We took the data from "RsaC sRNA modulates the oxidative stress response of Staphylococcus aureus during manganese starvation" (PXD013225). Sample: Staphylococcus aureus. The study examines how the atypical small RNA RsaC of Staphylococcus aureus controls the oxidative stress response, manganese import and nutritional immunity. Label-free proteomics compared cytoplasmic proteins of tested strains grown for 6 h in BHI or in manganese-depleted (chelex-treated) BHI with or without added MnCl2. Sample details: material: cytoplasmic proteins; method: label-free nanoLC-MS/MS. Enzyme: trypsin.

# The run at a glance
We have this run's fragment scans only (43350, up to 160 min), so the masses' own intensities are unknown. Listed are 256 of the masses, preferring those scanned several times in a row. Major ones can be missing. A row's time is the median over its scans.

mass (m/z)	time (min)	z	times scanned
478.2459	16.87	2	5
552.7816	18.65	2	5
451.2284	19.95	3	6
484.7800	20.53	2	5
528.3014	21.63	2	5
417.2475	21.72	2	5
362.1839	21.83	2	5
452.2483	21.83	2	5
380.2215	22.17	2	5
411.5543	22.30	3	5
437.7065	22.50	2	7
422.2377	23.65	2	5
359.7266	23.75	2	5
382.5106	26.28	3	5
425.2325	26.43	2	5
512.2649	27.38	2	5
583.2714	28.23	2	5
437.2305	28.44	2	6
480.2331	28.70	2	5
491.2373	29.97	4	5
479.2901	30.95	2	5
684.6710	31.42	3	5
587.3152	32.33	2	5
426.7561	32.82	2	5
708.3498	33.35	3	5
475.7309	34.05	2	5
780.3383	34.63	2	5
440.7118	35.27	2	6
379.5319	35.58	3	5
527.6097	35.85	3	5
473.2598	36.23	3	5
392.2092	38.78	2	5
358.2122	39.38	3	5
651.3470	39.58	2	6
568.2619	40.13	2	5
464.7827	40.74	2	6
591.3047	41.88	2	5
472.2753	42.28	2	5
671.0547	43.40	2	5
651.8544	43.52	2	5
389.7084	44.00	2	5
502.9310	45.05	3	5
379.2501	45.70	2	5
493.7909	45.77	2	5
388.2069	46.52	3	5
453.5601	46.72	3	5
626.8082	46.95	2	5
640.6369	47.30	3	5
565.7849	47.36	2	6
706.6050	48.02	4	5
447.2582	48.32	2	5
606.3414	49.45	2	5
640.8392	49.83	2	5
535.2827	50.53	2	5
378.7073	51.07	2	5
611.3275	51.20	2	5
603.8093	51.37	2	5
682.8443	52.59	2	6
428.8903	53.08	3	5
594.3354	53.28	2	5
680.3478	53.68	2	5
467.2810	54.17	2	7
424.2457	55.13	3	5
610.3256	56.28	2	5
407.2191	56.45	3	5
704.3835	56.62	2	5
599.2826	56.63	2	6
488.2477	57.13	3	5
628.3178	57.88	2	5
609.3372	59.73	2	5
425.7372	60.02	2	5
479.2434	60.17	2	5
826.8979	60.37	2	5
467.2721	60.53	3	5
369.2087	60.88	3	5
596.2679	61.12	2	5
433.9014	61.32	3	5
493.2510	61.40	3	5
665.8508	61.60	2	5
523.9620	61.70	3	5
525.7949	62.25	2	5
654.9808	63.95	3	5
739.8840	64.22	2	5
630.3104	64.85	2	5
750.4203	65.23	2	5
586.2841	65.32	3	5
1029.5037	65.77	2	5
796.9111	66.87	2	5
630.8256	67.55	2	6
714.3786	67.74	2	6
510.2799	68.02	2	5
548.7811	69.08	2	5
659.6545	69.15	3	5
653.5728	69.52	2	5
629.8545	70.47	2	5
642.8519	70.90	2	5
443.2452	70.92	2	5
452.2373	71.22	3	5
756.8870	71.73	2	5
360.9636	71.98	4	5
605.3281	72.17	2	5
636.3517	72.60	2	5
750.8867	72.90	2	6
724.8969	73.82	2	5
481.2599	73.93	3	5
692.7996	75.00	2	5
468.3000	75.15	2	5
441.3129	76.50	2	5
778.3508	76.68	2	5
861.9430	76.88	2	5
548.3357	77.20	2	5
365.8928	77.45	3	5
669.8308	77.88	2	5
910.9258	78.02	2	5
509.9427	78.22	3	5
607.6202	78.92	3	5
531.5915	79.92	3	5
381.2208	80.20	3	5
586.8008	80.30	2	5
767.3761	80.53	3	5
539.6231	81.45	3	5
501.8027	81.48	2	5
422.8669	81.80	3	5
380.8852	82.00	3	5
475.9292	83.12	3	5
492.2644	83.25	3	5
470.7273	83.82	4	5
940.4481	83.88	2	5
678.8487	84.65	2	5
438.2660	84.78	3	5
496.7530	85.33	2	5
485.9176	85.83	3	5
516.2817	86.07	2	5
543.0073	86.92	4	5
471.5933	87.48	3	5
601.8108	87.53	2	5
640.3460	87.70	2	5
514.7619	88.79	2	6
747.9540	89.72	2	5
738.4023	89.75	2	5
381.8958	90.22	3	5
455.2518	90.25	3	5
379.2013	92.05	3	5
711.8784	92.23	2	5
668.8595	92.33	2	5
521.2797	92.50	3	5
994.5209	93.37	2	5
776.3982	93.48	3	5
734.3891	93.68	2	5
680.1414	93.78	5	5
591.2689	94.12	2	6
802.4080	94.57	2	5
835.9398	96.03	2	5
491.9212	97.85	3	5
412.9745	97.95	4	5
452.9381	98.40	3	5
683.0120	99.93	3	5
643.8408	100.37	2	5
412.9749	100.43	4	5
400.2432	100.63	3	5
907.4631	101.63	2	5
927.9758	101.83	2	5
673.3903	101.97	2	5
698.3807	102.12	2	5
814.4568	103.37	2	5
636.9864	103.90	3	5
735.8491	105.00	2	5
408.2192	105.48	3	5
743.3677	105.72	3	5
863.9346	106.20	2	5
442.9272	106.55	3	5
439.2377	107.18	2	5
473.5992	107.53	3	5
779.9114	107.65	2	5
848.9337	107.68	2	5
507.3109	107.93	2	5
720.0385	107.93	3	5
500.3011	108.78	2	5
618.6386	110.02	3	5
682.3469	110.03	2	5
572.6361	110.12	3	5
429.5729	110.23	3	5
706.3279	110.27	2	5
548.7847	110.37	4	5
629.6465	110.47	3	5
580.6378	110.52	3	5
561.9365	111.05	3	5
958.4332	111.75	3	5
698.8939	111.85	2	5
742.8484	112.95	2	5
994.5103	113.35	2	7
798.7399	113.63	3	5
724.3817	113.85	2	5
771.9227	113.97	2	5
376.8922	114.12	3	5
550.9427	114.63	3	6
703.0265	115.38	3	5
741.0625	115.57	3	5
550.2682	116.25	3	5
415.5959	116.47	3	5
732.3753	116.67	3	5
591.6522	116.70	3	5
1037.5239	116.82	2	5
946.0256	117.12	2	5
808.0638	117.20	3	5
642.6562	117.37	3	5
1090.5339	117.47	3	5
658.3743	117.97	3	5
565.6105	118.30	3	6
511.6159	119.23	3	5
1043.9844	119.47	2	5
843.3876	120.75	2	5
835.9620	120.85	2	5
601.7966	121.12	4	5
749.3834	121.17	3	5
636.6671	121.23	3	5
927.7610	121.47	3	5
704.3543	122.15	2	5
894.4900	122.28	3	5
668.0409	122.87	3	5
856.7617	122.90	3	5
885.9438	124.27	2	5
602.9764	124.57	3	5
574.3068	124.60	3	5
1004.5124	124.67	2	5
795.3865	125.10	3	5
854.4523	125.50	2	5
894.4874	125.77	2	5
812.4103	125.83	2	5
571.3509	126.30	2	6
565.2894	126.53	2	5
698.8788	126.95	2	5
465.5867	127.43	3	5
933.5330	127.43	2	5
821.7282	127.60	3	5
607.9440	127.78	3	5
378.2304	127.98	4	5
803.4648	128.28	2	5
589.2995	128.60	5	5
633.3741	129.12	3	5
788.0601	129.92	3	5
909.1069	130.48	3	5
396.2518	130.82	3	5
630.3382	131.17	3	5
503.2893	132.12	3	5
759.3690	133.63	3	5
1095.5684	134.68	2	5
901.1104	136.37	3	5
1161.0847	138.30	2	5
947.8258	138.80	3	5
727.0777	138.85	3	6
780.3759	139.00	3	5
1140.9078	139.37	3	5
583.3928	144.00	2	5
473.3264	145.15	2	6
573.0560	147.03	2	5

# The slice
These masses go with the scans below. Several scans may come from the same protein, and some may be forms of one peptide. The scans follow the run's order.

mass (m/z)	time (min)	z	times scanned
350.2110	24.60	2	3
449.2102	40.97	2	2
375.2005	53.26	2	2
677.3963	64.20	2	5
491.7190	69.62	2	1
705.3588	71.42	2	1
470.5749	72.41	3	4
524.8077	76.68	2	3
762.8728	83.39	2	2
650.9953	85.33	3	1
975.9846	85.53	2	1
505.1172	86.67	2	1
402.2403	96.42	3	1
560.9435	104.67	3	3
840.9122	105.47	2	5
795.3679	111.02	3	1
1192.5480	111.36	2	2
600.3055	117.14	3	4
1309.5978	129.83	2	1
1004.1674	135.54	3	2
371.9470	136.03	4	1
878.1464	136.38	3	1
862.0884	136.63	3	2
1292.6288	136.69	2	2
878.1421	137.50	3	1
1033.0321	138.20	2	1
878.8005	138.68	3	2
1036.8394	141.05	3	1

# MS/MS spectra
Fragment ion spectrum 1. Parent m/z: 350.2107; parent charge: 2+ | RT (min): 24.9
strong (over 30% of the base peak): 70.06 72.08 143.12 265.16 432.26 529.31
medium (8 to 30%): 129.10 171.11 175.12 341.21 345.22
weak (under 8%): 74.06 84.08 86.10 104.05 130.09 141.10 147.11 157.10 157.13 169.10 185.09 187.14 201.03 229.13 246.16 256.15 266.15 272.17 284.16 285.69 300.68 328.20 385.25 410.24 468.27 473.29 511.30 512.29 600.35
Fragment annotation: 175.12 (y1), 246.16 (y2), 345.22 (y3), 432.26 (y4), 529.31 (y5), 265.16 (y5(2+)), 600.35 (y6), 300.68 (y6(2+)), 171.11 (b2), 229.13 (y2-NH3), 511.30 (y5-H2O), 256.15 (y5-H2O(2+)), 143.12 (a2), 341.21 (precursor-H2O(2+)), 141.10 (int. AP-CO), 157.10 (int. PS-CO), 169.10 (int. AP), 185.09 (int. PS), 266.15 (int. PSV-H2O), 284.16 (int. PSV), 70.06 (P immonium), 72.08 (V immonium)
Proposed peptides:
  VAPSVAR (very strong)
Protein: NADP-dependent malic enzyme (maeB, A0A380ELF0)

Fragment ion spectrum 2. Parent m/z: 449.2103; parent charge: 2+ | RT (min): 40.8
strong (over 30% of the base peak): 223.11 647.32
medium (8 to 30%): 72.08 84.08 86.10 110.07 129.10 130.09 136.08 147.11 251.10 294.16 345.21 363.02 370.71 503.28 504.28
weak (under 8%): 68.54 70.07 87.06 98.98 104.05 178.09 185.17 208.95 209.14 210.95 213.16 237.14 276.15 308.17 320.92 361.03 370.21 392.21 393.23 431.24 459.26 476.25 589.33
Fragment annotation: 147.11 (y1), 345.21 (y3), 459.26 (y4), 647.32 (y6), 251.10 (b2), 129.10 (y1-H2O), 130.09 (y1-NH3), 223.11 (a2), 70.07 (P immonium), 84.08 (K-NH3 immonium), 87.06 (N immonium), 104.05 (M immonium), 136.08 (Y immonium)
Proposed peptides:
  SYGMNPTK (very strong)
Protein: NADP-dependent malic enzyme (maeB, A0A380ELF0)

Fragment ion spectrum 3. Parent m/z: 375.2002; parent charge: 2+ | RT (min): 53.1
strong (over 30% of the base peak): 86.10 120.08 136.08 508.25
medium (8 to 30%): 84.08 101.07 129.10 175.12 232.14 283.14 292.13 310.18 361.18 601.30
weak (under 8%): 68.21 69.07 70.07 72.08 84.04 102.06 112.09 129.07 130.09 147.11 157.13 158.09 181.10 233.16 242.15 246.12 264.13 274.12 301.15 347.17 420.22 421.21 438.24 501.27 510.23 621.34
Fragment annotation: 175.12 (y1), 232.14 (y2), 361.18 (y3), 508.25 (y4), 621.34 (y5), 129.07 (b2), 242.15 (b3), 158.09 (y1-NH3), 101.07 (a2), 84.04 (E-H2O immonium), 86.10 (L/I immonium), 102.06 (E immonium), 112.09 (R-NH3 immonium), 120.08 (F immonium)
Proposed peptides:
  GAIFEGR (very strong)
Protein: NADP-dependent malic enzyme (maeB, A0A380ELF0)

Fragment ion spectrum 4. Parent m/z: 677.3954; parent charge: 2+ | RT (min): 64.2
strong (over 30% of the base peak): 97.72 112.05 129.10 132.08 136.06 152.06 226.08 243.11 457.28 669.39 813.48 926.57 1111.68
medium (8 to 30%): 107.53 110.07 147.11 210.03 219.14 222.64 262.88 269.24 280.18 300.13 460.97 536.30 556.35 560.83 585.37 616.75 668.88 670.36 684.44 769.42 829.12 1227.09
Fragment annotation: 147.11 (y1), 457.28 (y4), 585.37 (y5), 684.44 (y6), 813.48 (y7), 926.57 (y8), 1111.68 (y10), 556.35 (y10(2+)), 243.11 (b2), 300.13 (b3), 769.42 (b7), 129.10 (y1-H2O), 226.08 (b2-NH3), 668.88 (precursor-NH3(2+)), 669.39 (precursor-NH3(2+)+i)
Proposed peptides:
  NQGKLEVKPNVK (very strong)
Protein: NADP-dependent malic enzyme (maeB, A0A380ELF0)

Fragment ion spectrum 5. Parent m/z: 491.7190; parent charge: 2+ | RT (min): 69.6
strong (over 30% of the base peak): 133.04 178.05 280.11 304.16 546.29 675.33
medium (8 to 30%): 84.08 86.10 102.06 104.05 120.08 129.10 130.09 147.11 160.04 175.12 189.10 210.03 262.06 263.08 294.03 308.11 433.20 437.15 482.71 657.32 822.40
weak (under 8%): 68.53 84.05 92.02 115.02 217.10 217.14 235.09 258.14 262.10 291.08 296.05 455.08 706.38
Fragment annotation: 175.12 (y1), 304.16 (y2), 433.20 (y3), 546.29 (y4), 675.33 (y5), 822.40 (y6), 308.11 (b2), 437.15 (b3), 657.32 (y5-H2O), 133.04 (a1), 280.11 (a2), 482.71 (precursor-H2O(2+)), 84.05 (E-H2O immonium), 86.10 (L/I immonium), 102.06 (E immonium), 120.08 (F immonium)
Proposed peptides:
  C[Carbamidomethyl]FEIEER (very strong)
Protein: NADP-dependent malic enzyme (maeB, A0A380ELF0)

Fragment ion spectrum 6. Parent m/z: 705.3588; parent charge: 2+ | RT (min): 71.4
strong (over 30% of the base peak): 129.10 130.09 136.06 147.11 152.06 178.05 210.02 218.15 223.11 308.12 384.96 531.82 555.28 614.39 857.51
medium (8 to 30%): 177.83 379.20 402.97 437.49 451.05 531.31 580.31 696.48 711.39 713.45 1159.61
Relative to scan 2, this peptide measures about 512.30 Da heavier. Shared peaks include that scan's y1. Shifted by that mass: scan 2's y3 to 857.51 (y8 here), y6 to 1159.61 (y11 here).
Fragment annotation: 147.11 (y1), 218.15 (y2), 531.31 (y5), 857.51 (y8), 1159.61 (y11), 580.31 (y11(2+)), 308.12 (b3), 129.10 (y1-H2O), 130.09 (y1-NH3), 223.11 (a2)
Proposed peptides:
  SYGMNPTKDVVAK (very strong)
Protein: NADP-dependent malic enzyme (maeB, A0A380ELF0)

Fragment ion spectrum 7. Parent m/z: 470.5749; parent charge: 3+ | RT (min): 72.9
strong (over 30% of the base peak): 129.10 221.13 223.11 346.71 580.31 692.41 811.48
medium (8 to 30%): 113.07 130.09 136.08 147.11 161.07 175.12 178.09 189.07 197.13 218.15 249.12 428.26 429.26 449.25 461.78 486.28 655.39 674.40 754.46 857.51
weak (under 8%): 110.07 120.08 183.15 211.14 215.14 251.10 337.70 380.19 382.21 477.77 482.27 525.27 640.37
Same neutral mass as scan 6, in a different charge state. Recurring here: scan 6's y1, y2, y8 and y11(2+).
Fragment annotation: 147.11 (y1), 218.15 (y2), 857.51 (y8), 429.26 (y8(2+)), 486.28 (y9(2+)), 580.31 (y11(2+)), 251.10 (b2), 129.10 (y1-H2O), 130.09 (y1-NH3), 477.77 (y9-NH3(2+)), 223.11 (a2), 640.37 (int. PTKDVV), 136.08 (Y immonium)
Proposed peptides:
  SYGMNPTKDVVAK (strong)
Protein: NADP-dependent malic enzyme (maeB, A0A380ELF0)

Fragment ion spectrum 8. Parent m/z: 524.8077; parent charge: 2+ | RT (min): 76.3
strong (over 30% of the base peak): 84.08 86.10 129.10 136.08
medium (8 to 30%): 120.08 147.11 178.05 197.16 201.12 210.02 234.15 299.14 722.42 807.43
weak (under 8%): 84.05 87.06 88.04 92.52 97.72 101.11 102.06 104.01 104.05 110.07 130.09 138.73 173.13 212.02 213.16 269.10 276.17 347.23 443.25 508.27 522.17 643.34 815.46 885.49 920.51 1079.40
Fragment annotation: 147.11 (y1), 234.15 (y2), 347.23 (y3), 807.43 (y7), 920.51 (y8), 815.46 (b7), 129.10 (y1-H2O), 130.09 (y1-NH3), 101.11 (a1), 84.05 (E-H2O immonium), 84.08 (K-NH3 immonium), 86.10 (L/I immonium), 102.06 (E immonium), 104.05 (M immonium)
Proposed peptides:
  KIETMVLSK (very strong)
Protein: PurR: transcription regulator associated with purine metabolism (purR_1, A0A380DJ37)

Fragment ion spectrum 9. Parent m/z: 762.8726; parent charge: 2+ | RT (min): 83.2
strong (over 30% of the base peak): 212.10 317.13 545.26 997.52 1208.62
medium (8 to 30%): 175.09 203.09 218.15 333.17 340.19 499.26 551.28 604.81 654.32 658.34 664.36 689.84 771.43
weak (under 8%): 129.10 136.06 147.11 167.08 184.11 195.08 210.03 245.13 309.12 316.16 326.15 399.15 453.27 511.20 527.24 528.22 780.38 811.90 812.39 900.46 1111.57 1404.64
Fragment annotation: 147.11 (y1), 218.15 (y2), 333.17 (y3), 545.26 (y5), 658.34 (y6), 771.43 (y7), 900.46 (y8), 997.52 (y9), 499.26 (y9(2+)), 1111.57 (y10), 1208.62 (y11), 604.81 (y11(2+)), 203.09 (b2), 317.13 (b3), 528.22 (b5), 129.10 (y1-H2O), 527.24 (y5-H2O), 511.20 (b5-NH3), 175.09 (a2), 184.11 (int. NP-CO), 212.10 (int. NP), 326.15 (int. NPN), 340.19 (int. PEI), 399.15 (int. PDDA), 453.27 (int. PEII), 551.28 (int. PNPEI)
Proposed peptides:
  MANPNPEIIPDDAK (very strong)
Protein: NADP-dependent malic enzyme (maeB, A0A380ELF0)

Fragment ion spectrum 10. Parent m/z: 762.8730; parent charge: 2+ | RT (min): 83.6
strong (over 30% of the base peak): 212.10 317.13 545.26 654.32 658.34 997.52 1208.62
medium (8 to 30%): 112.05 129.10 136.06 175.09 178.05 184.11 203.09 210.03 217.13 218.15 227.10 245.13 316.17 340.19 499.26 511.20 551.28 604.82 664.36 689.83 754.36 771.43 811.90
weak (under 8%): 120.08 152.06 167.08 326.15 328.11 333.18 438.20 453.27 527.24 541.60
Same precursor as scan 9 and at about the same time. Recurring here: scan 9's y3, y5, y6, y7, y9, y9(2+), y11 and y11(2+).
Fragment annotation: 218.15 (y2), 333.18 (y3), 545.26 (y5), 658.34 (y6), 771.43 (y7), 997.52 (y9), 499.26 (y9(2+)), 1208.62 (y11), 604.82 (y11(2+)), 203.09 (b2), 317.13 (b3), 129.10 (y1-H2O), 527.24 (y5-H2O), 511.20 (b5-NH3), 175.09 (a2), 754.36 (precursor-NH3(2+)), 184.11 (int. NP-CO), 212.10 (int. NP), 227.10 (int. PE), 326.15 (int. NPN), 328.11 (int. PDD), 340.19 (int. PEI), 438.20 (int. PNPE), 453.27 (int. PEII), 551.28 (int. PNPEI), 664.36 (int. PNPEII)
Proposed peptides:
  MANPNPEIIPDDAK (very strong)
Protein: NADP-dependent malic enzyme (maeB, A0A380ELF0)

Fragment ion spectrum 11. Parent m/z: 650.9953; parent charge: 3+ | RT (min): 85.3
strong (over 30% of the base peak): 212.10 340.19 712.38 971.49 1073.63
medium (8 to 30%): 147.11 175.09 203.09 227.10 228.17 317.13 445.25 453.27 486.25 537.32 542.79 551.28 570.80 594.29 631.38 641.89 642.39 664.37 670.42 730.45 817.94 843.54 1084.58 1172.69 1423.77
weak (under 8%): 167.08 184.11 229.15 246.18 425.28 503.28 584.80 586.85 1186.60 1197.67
Relative to scan 10, this peptide measures about 426.23 Da heavier. The peaks in common include that scan's b2 and b3. Shifted by that mass, divided by the ion's charge: scan 10's y5 to 971.49 (y10 here), y6 to 1084.58 (y11 here), y7 to 1197.67 (y12 here), y9 to 1423.77 (y14 here), y9(2+) to 712.38 (y14(2+) here).
Fragment annotation: 445.25 (y5), 971.49 (y10), 486.25 (y10(2+)), 1084.58 (y11), 542.79 (y11(2+)), 1197.67 (y12), 1423.77 (y14), 712.38 (y14(2+)), 817.94 (y16(2+)), 203.09 (b2), 317.13 (b3), 175.09 (a2), 184.11 (int. NP-CO), 212.10 (int. NP), 227.10 (int. PE), 340.19 (int. PEI), 453.27 (int. PEII), 551.28 (int. PNPEI), 664.37 (int. PNPEII)
Proposed peptides:
  MANPNPEIIPDDAKAAGAR (strong)
Protein: NADP-dependent malic enzyme (maeB, A0A380ELF0)

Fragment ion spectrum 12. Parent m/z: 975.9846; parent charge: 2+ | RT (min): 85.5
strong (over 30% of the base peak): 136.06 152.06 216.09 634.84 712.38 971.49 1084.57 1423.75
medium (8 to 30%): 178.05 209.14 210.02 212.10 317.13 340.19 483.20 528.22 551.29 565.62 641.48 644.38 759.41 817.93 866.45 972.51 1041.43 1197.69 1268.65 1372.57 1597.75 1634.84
The same neutral mass as scan 11, in a different charge state and at about the same time. The peaks in common include that scan's b3, y10, y11, y14, y14(2+) and y16(2+).
Fragment annotation: 644.38 (y7), 759.41 (y8), 971.49 (y10), 1084.57 (y11), 1423.75 (y14), 712.38 (y14(2+)), 1634.84 (y16), 817.93 (y16(2+)), 317.13 (b3), 528.22 (b5), 866.45 (y17-NH3(2+)), 212.10 (int. NP), 340.19 (int. PEI)
Proposed peptides:
  MANPNPEIIPDDAKAAGAR (strong)
Protein: NADP-dependent malic enzyme (maeB, A0A380ELF0)

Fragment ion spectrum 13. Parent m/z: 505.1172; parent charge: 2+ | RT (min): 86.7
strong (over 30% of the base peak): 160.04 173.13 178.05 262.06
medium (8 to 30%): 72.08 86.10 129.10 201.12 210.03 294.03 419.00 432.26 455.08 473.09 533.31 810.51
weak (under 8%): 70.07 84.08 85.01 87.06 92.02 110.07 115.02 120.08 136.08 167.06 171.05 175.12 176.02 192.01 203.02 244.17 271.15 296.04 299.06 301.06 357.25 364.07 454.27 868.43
Fragment annotation: none made
Proposed peptides: unidentified

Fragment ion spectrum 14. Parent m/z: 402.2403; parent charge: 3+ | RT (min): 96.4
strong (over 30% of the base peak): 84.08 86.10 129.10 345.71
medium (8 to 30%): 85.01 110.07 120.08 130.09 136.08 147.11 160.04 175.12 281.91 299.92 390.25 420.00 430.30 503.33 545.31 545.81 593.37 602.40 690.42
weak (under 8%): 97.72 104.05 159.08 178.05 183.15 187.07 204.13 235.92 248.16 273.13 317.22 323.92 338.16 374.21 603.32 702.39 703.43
Fragment annotation: 175.12 (y1), 390.25 (y3), 503.33 (y4), 602.40 (y5), 603.32 (b5), 702.39 (b6), 84.08 (K-NH3 immonium), 86.10 (L/I immonium), 104.05 (M immonium)
Proposed peptides:
  KIETMVLSKR (strong)
Protein: PurR: transcription regulator associated with purine metabolism (purR_1, A0A380DJ37)

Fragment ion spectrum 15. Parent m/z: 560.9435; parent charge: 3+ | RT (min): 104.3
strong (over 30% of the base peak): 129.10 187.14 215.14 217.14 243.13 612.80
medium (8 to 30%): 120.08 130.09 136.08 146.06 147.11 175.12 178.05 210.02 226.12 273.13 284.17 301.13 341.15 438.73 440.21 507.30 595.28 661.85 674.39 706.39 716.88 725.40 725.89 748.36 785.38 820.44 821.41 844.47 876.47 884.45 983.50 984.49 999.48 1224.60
Fragment annotation: 147.11 (y1), 507.30 (y4), 785.38 (y6), 884.45 (y7), 999.48 (y8), 1224.60 (y10), 612.80 (y10(2+)), 243.13 (b2), 129.10 (y1-H2O), 130.09 (y1-NH3), 215.14 (a2), 341.15 (int. DPQ), 440.21 (int. VDPQ), 136.08 (Y immonium)
Proposed peptides:
  IEVDPQDVYDKTMK (very strong)
Protein: NADP-dependent malic enzyme (maeB, A0A380ELF0)

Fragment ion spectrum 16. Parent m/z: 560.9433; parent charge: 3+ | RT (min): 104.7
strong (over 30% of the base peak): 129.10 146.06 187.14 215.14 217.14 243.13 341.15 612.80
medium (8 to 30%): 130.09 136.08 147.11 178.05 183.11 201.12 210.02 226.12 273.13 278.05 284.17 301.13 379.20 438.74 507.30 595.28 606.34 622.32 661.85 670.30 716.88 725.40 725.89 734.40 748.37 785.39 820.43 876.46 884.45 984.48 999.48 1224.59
The same precursor as scan 15 and at about the same time. The peaks in common include that scan's b2, y1, y4, y6, y7, y8, y10 and y10(2+).
Fragment annotation: 147.11 (y1), 379.20 (y3), 507.30 (y4), 622.32 (y5), 785.39 (y6), 884.45 (y7), 999.48 (y8), 1224.59 (y10), 612.80 (y10(2+)), 243.13 (b2), 129.10 (y1-H2O), 130.09 (y1-NH3), 215.14 (a2), 226.12 (int. PQ), 341.15 (int. DPQ), 136.08 (Y immonium)
Proposed peptides:
  IEVDPQDVYDKTMK (very strong)
Protein: NADP-dependent malic enzyme (maeB, A0A380ELF0)

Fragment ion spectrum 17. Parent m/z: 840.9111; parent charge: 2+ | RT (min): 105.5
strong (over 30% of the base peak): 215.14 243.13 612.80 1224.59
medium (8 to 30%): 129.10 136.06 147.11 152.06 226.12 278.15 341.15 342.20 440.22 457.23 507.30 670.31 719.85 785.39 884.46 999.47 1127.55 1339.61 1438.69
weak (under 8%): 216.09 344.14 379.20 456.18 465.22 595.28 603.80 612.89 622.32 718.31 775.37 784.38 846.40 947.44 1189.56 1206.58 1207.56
The same neutral mass as scan 16, in a different charge state. The peaks in common include scan 16's y3, y4, y5, y6, y7, y8, y10 and y10(2+).
Fragment annotation: 147.11 (y1), 278.15 (y2), 379.20 (y3), 507.30 (y4), 622.32 (y5), 785.39 (y6), 884.46 (y7), 999.47 (y8), 1127.55 (y9), 1224.59 (y10), 612.80 (y10(2+)), 1339.61 (y11), 670.31 (y11(2+)), 1438.69 (y12), 719.85 (y12(2+)), 784.38 (y13(2+)), 243.13 (b2), 342.20 (b3), 457.23 (b4), 129.10 (y1-H2O), 1206.58 (y10-H2O), 1207.56 (y10-NH3), 603.80 (y10-H2O(2+)), 775.37 (y13-H2O(2+)), 215.14 (a2), 226.12 (int. PQ), 341.15 (int. DPQ), 440.22 (int. VDPQ), 456.18 (int. DPQD), 718.31 (int. PQDVYD)
Proposed peptides:
  IEVDPQDVYDKTMK (very strong)
Protein: NADP-dependent malic enzyme (maeB, A0A380ELF0)

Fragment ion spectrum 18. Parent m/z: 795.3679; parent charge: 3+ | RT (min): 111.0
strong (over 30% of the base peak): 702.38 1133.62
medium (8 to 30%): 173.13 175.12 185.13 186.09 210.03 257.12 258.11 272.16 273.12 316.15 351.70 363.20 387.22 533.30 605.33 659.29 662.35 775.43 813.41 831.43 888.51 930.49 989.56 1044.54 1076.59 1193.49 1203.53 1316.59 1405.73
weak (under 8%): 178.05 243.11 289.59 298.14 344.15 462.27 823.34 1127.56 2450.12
Fragment annotation: 605.33 (y6), 702.38 (y7), 351.70 (y7(2+)), 831.43 (y8), 930.49 (y9), 1044.54 (y10), 316.15 (b3), 659.29 (b6), 1193.49 (b10), 813.41 (y8-H2O), 298.14 (b3-H2O), 173.13 (a2)
Proposed peptides:
  LSDVDEYNQEFNVEPGNSLSK (strong)
Protein: PurR: transcription regulator associated with purine metabolism (purR_1, A0A380DJ37)
Further peaks fit a co-eluting peptide: AISGQGSTLIEAVTSR, 2+, precursor 795.43. Ions: 175.12 (y1), 185.13 (b2), 272.16 (b3), 363.20 (y3), 462.27 (y4), 533.30 (y5), 662.35 (y6), 775.43 (y7), 888.51 (y8), 989.56 (y9), 1076.59 (y10), 1133.62 (y11), 1405.73 (y14)

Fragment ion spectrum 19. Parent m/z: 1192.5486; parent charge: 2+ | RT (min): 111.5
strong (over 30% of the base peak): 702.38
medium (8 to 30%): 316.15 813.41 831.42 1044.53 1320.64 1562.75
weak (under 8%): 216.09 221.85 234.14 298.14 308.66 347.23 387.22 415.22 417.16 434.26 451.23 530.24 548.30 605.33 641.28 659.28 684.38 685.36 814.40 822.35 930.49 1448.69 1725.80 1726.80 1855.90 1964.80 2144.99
The same neutral mass as scan 18, at another charge. The peaks in common include scan 18's b3, b6, y6, y7, y8, y9 and y10.
Fragment annotation: 234.14 (y2), 347.23 (y3), 434.26 (y4), 548.30 (y5), 605.33 (y6), 702.38 (y7), 831.42 (y8), 930.49 (y9), 1044.53 (y10), 1320.64 (y12), 1448.69 (y13), 1562.75 (y14), 1725.80 (y15), 316.15 (b3), 415.22 (b4), 530.24 (b5), 659.28 (b6), 822.35 (b7), 684.38 (y7-H2O), 685.36 (y7-NH3), 813.41 (y8-H2O), 814.40 (y8-NH3), 298.14 (b3-H2O), 641.28 (b6-H2O), 387.22 (a4), 417.16 (int. SDVD), 1726.80 (y15+i)
Proposed peptides:
  LSDVDEYNQEFNVEPGNSLSK (very strong)
Protein: PurR: transcription regulator associated with purine metabolism (purR_1, A0A380DJ37)

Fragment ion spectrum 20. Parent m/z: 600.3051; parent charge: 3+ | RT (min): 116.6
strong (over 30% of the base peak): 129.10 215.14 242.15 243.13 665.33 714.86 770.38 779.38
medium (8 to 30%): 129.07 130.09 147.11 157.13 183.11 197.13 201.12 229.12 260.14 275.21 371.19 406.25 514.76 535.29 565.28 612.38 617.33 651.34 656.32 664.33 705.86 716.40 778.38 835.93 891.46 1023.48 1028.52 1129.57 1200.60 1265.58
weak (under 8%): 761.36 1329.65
Fragment annotation: 147.11 (y1), 275.21 (y2), 406.25 (y3), 535.29 (y4), 664.33 (y5), 778.38 (y6), 891.46 (y7), 1028.52 (y8), 514.76 (y8(2+)), 1129.57 (y9), 565.28 (y9(2+)), 1200.60 (y10), 1329.65 (y11), 665.33 (y11(2+)), 714.86 (y12(2+)), 779.38 (y13(2+)), 835.93 (y14(2+)), 129.07 (b2), 242.15 (b3), 371.19 (b4), 129.10 (y1-H2O), 130.09 (y1-NH3), 656.32 (y11-H2O(2+)), 705.86 (y12-H2O(2+)), 770.38 (y13-H2O(2+)), 201.12 (int. EV-CO), 215.14 (int. LE-CO), 229.12 (int. EV), 243.13 (int. LE), 260.14 (int. MK)
Proposed peptides:
  GALEVEATHINEEMKK (very strong)
Protein: NADP-dependent malic enzyme (maeB, A0A380ELF0)

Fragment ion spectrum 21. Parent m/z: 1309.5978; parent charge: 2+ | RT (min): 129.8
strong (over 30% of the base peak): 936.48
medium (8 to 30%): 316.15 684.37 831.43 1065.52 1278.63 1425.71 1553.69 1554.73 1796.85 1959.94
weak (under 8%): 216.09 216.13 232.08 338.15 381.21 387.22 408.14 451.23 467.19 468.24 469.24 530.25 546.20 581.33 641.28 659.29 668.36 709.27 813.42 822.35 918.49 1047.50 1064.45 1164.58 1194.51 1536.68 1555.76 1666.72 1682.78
Compared with scan 19, the neutral mass is about 234.10 Da heavier. Shared peaks include that scan's b3, b5, b6 and b7. Shifted by that mass: that scan's y2 to 468.24 (y4 here), y3 to 581.33 (y5 here), y4 to 668.36 (y6 here), y7 to 936.48 (y9 here), y8 to 1065.52 (y10 here).
Fragment annotation: 381.21 (y3), 468.24 (y4), 581.33 (y5), 668.36 (y6), 936.48 (y9), 1065.52 (y10), 1164.58 (y11), 1278.63 (y12), 1425.71 (y13), 1554.73 (y14), 1682.78 (y15), 1796.85 (y16), 1959.94 (y17), 316.15 (b3), 530.25 (b5), 659.29 (b6), 822.35 (b7), 1064.45 (b9), 1553.69 (b13), 1047.50 (y10-H2O), 641.28 (b6-H2O), 216.13 (int. SK), 408.14 (int. DEY), 469.24 (int. PGNSL)
Proposed peptides:
  LSDVDEYNQEFNVEPGNSLSKFS (very strong)
Protein: PurR: transcription regulator associated with purine metabolism (purR_1, A0A380DJ37)

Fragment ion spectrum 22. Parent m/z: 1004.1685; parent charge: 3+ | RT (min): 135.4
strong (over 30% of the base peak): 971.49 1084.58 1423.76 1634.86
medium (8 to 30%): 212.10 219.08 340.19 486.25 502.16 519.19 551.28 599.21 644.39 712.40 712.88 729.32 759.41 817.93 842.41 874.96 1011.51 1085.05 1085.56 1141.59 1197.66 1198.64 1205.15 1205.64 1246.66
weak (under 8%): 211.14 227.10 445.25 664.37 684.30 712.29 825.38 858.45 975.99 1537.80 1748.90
Relative to scan 11, the neutral mass is about 1059.52 Da heavier. Recurring here: that scan's y5, y10, y10(2+), y11, y12, y14 and y16(2+).
Fragment annotation: 445.25 (y5), 644.39 (y7), 759.41 (y8), 971.49 (y10), 486.25 (y10(2+)), 1084.58 (y11), 1197.66 (y12), 1423.76 (y14), 1537.80 (y15), 1634.86 (y16), 817.93 (y16(2+)), 1748.90 (y17), 874.96 (y17(2+)), 975.99 (y19(2+)), 1011.51 (y20(2+)), 1085.05 (y21(2+)), 1141.59 (y22(2+)), 1246.66 (y24(2+)), 219.08 (b2), 519.19 (b5), 729.32 (b7), 842.41 (b8), 502.16 (b5-NH3), 599.21 (b6-NH3), 712.29 (b7-NH3), 825.38 (b8-NH3), 211.14 (int. PI), 212.10 (int. NP), 227.10 (int. PE), 340.19 (int. PEI), 551.28 (int. PNPEI), 664.37 (int. PNPEII), 1085.56 (y21(2+)+i)
Proposed peptides:
  SMADNPIIFAMANPNPEIIPDDAKAAGAR (very strong)
Protein: NADP-dependent malic enzyme (maeB, A0A380ELF0)

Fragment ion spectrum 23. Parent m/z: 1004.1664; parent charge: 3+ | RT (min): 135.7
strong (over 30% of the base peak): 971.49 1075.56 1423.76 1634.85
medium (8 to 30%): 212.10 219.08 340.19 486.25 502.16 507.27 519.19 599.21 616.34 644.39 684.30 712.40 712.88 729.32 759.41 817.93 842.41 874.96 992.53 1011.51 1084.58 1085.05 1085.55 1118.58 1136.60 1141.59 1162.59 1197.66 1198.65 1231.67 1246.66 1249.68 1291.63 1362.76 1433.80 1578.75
The same precursor as scan 22 and at about the same time. The peaks in common include that scan's y14, y16, y16(2+), y17(2+), y20(2+), y21(2+), y22(2+) and y24(2+).
Fragment annotation: 644.39 (y7), 759.41 (y8), 971.49 (y10), 486.25 (y10(2+)), 1084.58 (y11), 1197.66 (y12), 1423.76 (y14), 1634.85 (y16), 817.93 (y16(2+)), 874.96 (y17(2+)), 1011.51 (y20(2+)), 1085.05 (y21(2+)), 1141.59 (y22(2+)), 1246.66 (y24(2+)), 219.08 (b2), 519.19 (b5), 729.32 (b7), 842.41 (b8), 502.16 (b5-NH3), 212.10 (int. NP), 340.19 (int. PEI), 1085.55 (y21(2+)+i)
Proposed peptides:
  SMADNPIIFAMANPNPEIIPDDAKAAGAR (strong)
Protein: NADP-dependent malic enzyme (maeB, A0A380ELF0)
Further peaks fit a co-eluting peptide: ALAAGGHAVMLGSLLAGTEESPGATEIFQGR, 3+, precursor 1004.52. Ions: 507.27 (y4), 992.53 (b11), 1075.56 (y10), 1136.60 (b13), 1162.59 (y11), 1249.68 (b14), 1291.63 (y12), 1362.76 (b15), 1433.80 (b16), 1578.75 (y15)

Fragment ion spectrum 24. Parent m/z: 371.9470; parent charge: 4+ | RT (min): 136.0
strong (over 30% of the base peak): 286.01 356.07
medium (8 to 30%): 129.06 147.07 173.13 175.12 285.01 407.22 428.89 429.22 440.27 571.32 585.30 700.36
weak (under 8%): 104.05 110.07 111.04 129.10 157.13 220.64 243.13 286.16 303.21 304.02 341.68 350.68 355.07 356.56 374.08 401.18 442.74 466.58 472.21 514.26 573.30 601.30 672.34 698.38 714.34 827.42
Fragment annotation: 175.12 (y1), 303.21 (y2), 440.27 (y3), 220.64 (y3(2+)), 571.32 (y4), 286.16 (y4(2+)), 700.36 (y5), 350.68 (y5(2+)), 407.22 (y6(2+)), 442.74 (y7(2+)), 428.89 (y10(3+)), 466.58 (y11(3+)), 601.30 (b5), 672.34 (b6), 341.68 (y5-H2O(2+)), 173.13 (a2), 573.30 (a5), 401.18 (int. RDE), 472.21 (int. RDEA), 514.26 (int. LRDE), 104.05 (M immonium), 110.07 (H immonium), 429.22 (y10(3+)+i)
Proposed peptides:
  SLRDEALEMHKR (very strong)
Protein: NADP-dependent malic enzyme (maeB, A0A380ELF0)

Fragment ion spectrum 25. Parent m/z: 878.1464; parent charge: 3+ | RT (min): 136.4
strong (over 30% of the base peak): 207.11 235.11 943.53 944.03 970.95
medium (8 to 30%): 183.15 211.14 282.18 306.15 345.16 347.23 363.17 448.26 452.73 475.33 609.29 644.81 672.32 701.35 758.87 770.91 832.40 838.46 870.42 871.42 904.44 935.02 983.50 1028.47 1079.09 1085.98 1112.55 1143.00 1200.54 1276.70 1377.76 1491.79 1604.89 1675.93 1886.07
Fragment annotation: 347.23 (y3), 475.33 (y4), 1276.70 (y11), 1377.76 (y12), 1491.79 (y13), 1604.89 (y14), 1675.93 (y15), 838.46 (y15(2+)), 1886.07 (y17), 943.53 (y17(2+)), 1079.09 (y20(2+)), 235.11 (b2), 306.15 (b3), 363.17 (b4), 935.02 (y17-NH3(2+)), 345.16 (b4-H2O), 207.11 (a2), 183.15 (int. PI-CO), 211.14 (int. PI), 282.18 (int. PIA), 944.03 (y17(2+)+i)
Proposed peptides:
  SFAGIN[Deamidated]GVPIALNTTDTEEIIKTVK (moderate)
  SFAGINGVPIALNTTDTEEIIKTVK as its M+1 isotope (very weak)
The extra dalton could be deamidation or an isotope peak.
Protein: NADP-dependent malic enzyme (maeB, A0A380ELF0)

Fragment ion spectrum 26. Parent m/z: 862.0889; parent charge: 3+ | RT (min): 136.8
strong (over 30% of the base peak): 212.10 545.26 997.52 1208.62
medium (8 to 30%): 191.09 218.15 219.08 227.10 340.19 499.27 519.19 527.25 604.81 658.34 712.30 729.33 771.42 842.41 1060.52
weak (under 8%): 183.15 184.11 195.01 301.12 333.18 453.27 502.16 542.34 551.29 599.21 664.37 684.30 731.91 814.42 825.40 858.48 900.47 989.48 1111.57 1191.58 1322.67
Compared with scan 23, this peptide measures about 426.23 Da lighter. Shared peaks include scan 23's b2, b5, b7 and b8. Moved by the same mass: scan 23's y7 to 218.15 (y2 here), y8 to 333.18 (y3 here), y10 to 545.26 (y5 here), y11 to 658.34 (y6 here), y12 to 771.42 (y7 here).
Fragment annotation: 218.15 (y2), 333.18 (y3), 545.26 (y5), 658.34 (y6), 771.42 (y7), 900.47 (y8), 997.52 (y9), 499.27 (y9(2+)), 1111.57 (y10), 1208.62 (y11), 604.81 (y11(2+)), 1322.67 (y12), 219.08 (b2), 519.19 (b5), 729.33 (b7), 842.41 (b8), 989.48 (b9), 1060.52 (b10), 527.25 (y5-H2O), 502.16 (b5-NH3), 599.21 (b6-NH3), 712.30 (b7-NH3), 191.09 (a2), 814.42 (a8), 184.11 (int. NP-CO), 212.10 (int. NP), 227.10 (int. PE), 301.12 (int. ADN), 340.19 (int. PEI), 453.27 (int. PEII), 542.34 (int. PIIFA), 551.29 (int. PNPEI), 664.37 (int. PNPEII)
Proposed peptides:
  SMADNPIIFAMANPNPEIIPDDAK (very strong)
Protein: NADP-dependent malic enzyme (maeB, A0A380ELF0)

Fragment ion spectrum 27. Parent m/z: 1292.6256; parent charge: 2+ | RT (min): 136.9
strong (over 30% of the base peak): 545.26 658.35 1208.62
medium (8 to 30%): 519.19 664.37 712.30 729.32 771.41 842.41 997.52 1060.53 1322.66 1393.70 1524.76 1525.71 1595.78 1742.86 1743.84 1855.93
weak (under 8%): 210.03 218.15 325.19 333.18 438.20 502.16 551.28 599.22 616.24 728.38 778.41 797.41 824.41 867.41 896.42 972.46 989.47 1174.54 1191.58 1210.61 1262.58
Same neutral mass as scan 26, at another charge and at about the same time. Shared peaks include that scan's y2, y3, y5, y6, y7, y9, y11 and y12.
Fragment annotation: 218.15 (y2), 333.18 (y3), 545.26 (y5), 658.35 (y6), 771.41 (y7), 997.52 (y9), 1208.62 (y11), 1322.66 (y12), 1393.70 (y13), 1524.76 (y14), 1595.78 (y15), 1742.86 (y16), 1855.93 (y17), 519.19 (b5), 616.24 (b6), 729.32 (b7), 842.41 (b8), 989.47 (b9), 1060.53 (b10), 1191.58 (b11), 1262.58 (b12), 502.16 (b5-NH3), 599.22 (b6-NH3), 712.30 (b7-NH3), 824.41 (b8-H2O), 972.46 (b9-NH3), 1174.54 (b11-NH3), 325.19 (int. NPI), 438.20 (int. PNPE), 551.28 (int. PNPEI), 664.37 (int. PNPEII)
Proposed peptides:
  SMADNPIIFAMANPNPEIIPDDAK (very strong)
Protein: NADP-dependent malic enzyme (maeB, A0A380ELF0)

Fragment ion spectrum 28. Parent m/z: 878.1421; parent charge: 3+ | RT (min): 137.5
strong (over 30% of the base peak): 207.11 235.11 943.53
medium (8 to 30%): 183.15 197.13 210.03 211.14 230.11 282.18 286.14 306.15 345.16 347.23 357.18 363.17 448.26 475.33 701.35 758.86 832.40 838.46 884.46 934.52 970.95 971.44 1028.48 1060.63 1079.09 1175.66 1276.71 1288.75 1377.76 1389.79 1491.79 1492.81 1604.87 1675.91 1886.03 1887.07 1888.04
Fragment annotation: 347.23 (y3), 475.33 (y4), 1060.63 (y9), 1175.66 (y10), 1276.71 (y11), 1377.76 (y12), 1491.79 (y13), 1604.87 (y14), 1675.91 (y15), 838.46 (y15(2+)), 943.53 (y17(2+)), 1079.09 (y20(2+)), 235.11 (b2), 306.15 (b3), 363.17 (b4), 934.52 (y17-H2O(2+)), 345.16 (b4-H2O), 207.11 (a2), 183.15 (int. PI-CO), 197.13 (int. VP), 211.14 (int. PI), 282.18 (int. PIA), 286.14 (int. GIN[Deamidated]), 357.18 (int. AGIN[Deamidated])
Proposed peptides:
  SFAGIN[Deamidated]GVPIALNTTDTEEIIKTVK (strong)
Protein: NADP-dependent malic enzyme (maeB, A0A380ELF0)

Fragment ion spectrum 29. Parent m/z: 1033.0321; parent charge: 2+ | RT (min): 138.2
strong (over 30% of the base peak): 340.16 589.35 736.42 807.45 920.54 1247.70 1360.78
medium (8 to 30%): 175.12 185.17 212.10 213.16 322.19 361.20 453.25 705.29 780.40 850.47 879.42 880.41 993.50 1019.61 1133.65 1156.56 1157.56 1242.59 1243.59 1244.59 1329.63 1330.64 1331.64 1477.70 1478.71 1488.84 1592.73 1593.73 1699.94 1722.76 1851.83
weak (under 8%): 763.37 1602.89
Fragment annotation: 175.12 (y1), 322.19 (y2), 589.35 (y5), 736.42 (y6), 807.45 (y7), 920.54 (y8), 1019.61 (y9), 1133.65 (y10), 1247.70 (y11), 1360.78 (y12), 1488.84 (y13), 1602.89 (y14), 1699.94 (y15), 850.47 (y15(2+)), 705.29 (b6), 185.17 (int. VL-CO), 212.10 (int. PN), 213.16 (int. VL), 340.16 (int. PNQ), 453.25 (int. PNQI)
Proposed peptides:
  SDYPNQINNVLAFPGIFR (very strong)
Protein: NADP-dependent malic enzyme (maeB, A0A380ELF0)

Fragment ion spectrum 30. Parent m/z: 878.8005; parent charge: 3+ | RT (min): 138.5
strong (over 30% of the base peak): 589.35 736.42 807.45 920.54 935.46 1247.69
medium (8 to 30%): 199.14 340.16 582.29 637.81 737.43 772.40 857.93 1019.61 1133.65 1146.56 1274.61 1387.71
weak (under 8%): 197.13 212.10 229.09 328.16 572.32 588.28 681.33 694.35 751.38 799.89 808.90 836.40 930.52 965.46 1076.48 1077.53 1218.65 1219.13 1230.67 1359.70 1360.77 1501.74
Against scan 29, the neutral mass is about 569.33 Da heavier. Shared peaks include that scan's y5, y6, y7, y8, y9, y10, y11 and y12. Moved by the same mass: scan 29's b6 to 1274.61 (b12 here).
Fragment annotation: 589.35 (y5), 736.42 (y6), 807.45 (y7), 920.54 (y8), 1019.61 (y9), 1133.65 (y10), 1247.69 (y11), 1360.77 (y12), 199.14 (b2), 772.40 (b8), 935.46 (b9), 1146.56 (b11), 1274.61 (b12), 637.81 (b12(2+)), 1387.71 (b13), 694.35 (b13(2+)), 1501.74 (b14), 751.38 (b14(2+)), 857.93 (b16(2+)), 572.32 (y5-NH3), 1230.67 (y11-NH3), 799.89 (b15-NH3(2+)), 1359.70 (a13), 212.10 (int. PN), 229.09 (int. NN), 328.16 (int. NNV), 340.16 (int. PNQ), 681.33 (int. PNQINN)
Proposed peptides:
  VVGTGRSDYPNQINNVLAFPGIFR (very strong)
Protein: NADP-dependent malic enzyme (maeB, A0A380ELF0)

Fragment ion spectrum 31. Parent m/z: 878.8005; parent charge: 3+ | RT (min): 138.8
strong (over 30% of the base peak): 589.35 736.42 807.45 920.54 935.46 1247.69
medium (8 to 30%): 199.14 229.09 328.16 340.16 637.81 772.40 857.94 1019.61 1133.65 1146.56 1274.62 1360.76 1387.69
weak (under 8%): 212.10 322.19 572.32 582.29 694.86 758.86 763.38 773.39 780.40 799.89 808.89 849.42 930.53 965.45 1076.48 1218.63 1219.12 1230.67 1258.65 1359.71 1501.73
Same precursor as scan 30 and at about the same time. The peaks in common include that scan's b16(2+), y5, y6, y7, y8, y9, y10 and y11.
Fragment annotation: 322.19 (y2), 589.35 (y5), 736.42 (y6), 807.45 (y7), 920.54 (y8), 1019.61 (y9), 1133.65 (y10), 1247.69 (y11), 1218.63 (y22(2+)), 199.14 (b2), 772.40 (b8), 935.46 (b9), 1146.56 (b11), 1274.62 (b12), 637.81 (b12(2+)), 1387.69 (b13), 1501.73 (b14), 857.94 (b16(2+)), 572.32 (y5-NH3), 1230.67 (y11-NH3), 799.89 (b15-NH3(2+)), 849.42 (b16-NH3(2+)), 1359.71 (a13), 212.10 (int. PN), 229.09 (int. NN), 328.16 (int. NNV), 340.16 (int. PNQ), 1219.12 (y22(2+)+i)
Proposed peptides:
  VVGTGRSDYPNQINNVLAFPGIFR (very strong)
Protein: NADP-dependent malic enzyme (maeB, A0A380ELF0)

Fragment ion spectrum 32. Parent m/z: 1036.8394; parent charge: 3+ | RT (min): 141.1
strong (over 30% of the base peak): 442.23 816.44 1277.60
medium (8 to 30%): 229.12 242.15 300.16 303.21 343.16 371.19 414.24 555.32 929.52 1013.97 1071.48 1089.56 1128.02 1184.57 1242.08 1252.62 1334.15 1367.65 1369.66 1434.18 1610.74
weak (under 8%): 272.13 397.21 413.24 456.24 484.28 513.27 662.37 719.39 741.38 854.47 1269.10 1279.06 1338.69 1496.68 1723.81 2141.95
Fragment annotation: 303.21 (y2), 662.37 (y5), 719.39 (y6), 816.44 (y7), 929.52 (y8), 1089.56 (y9), 1252.62 (y10), 1367.65 (y11), 1496.68 (y12), 1610.74 (y13), 1723.81 (y14), 1013.97 (y17(2+)), 2141.95 (y18), 1071.48 (y18(2+)), 1128.02 (y19(2+)), 1184.57 (y20(2+)), 1242.08 (y21(2+)), 1277.60 (y22(2+)), 1334.15 (y23(2+)), 1369.66 (y24(2+)), 1434.18 (y25(2+)), 242.15 (b3), 371.19 (b4), 442.23 (b5), 555.32 (b6), 741.38 (b8), 854.47 (b9), 1269.10 (y22-NH3(2+)), 414.24 (a5), 229.12 (int. VE), 300.16 (int. AVE), 413.24 (int. VEAI)
Proposed peptides:
  AAVEAIADLIDSSELNEDYC[Carbamidomethyl]IPGPFDKR (strong)
Protein: NADP-dependent malic enzyme (maeB, A0A380ELF0)

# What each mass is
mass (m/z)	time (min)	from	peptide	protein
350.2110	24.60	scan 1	VAPSVAR	maeB
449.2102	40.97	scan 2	SYGMNPTK	maeB
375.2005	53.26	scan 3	GAIFEGR	maeB
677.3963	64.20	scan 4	NQGKLEVKPNVK	maeB
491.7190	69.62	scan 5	C[Carbamidomethyl]FEIEER	maeB
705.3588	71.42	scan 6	SYGMNPTKDVVAK	maeB
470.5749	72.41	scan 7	SYGMNPTKDVVAK	maeB
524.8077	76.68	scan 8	KIETMVLSK	PurR: transcription regulator associated with purine metabolism (A0A380DJ37)
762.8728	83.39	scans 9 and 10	MANPNPEIIPDDAK	maeB
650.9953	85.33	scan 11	MANPNPEIIPDDAKAAGAR	maeB
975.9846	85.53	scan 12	MANPNPEIIPDDAKAAGAR	maeB
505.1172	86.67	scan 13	unassigned	-
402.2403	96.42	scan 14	KIETMVLSKR	PurR: transcription regulator associated with purine metabolism (A0A380DJ37)
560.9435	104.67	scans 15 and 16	IEVDPQDVYDKTMK	maeB
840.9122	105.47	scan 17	IEVDPQDVYDKTMK	maeB
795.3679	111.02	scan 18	LSDVDEYNQEFNVEPGNSLSK	PurR: transcription regulator associated with purine metabolism (A0A380DJ37)
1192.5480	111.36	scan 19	LSDVDEYNQEFNVEPGNSLSK	PurR: transcription regulator associated with purine metabolism (A0A380DJ37)
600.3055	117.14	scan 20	GALEVEATHINEEMKK	maeB
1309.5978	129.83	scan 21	LSDVDEYNQEFNVEPGNSLSKFS	PurR: transcription regulator associated with purine metabolism (A0A380DJ37)
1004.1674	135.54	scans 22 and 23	SMADNPIIFAMANPNPEIIPDDAKAAGAR	maeB
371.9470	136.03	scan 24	SLRDEALEMHKR	maeB
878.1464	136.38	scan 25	SFAGIN[Deamidated]GVPIALNTTDTEEIIKTVK (uncertain)	maeB
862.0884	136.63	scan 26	SMADNPIIFAMANPNPEIIPDDAK	maeB
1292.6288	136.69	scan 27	SMADNPIIFAMANPNPEIIPDDAK	maeB
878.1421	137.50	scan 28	SFAGIN[Deamidated]GVPIALNTTDTEEIIKTVK	maeB
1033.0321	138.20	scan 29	SDYPNQINNVLAFPGIFR	maeB
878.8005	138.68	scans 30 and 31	VVGTGRSDYPNQINNVLAFPGIFR	maeB
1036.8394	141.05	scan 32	AAVEAIADLIDSSELNEDYC[Carbamidomethyl]IPGPFDKR	maeB

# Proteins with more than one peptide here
- Scans 1, 2, 3, 4, 5, 6, 7, 9, 10, 11, 12, 15, 16, 17, 20, 22, 23, 24, 25, 26, 27, 28, 29, 30, 31 and 32: 17 peptides of NADP-dependent malic enzyme (maeB, A0A380ELF0). These scans cover residues 21-44, 116-140, 159-165, 237-256, 293-396 and 410-423 of its 428 residues.
- Scans 8, 14, 18, 19 and 21: 4 peptides of PurR: transcription regulator associated with purine metabolism (purR_1, A0A380DJ37). These scans cover residues 182-191 and 252-274 of its 278 residues.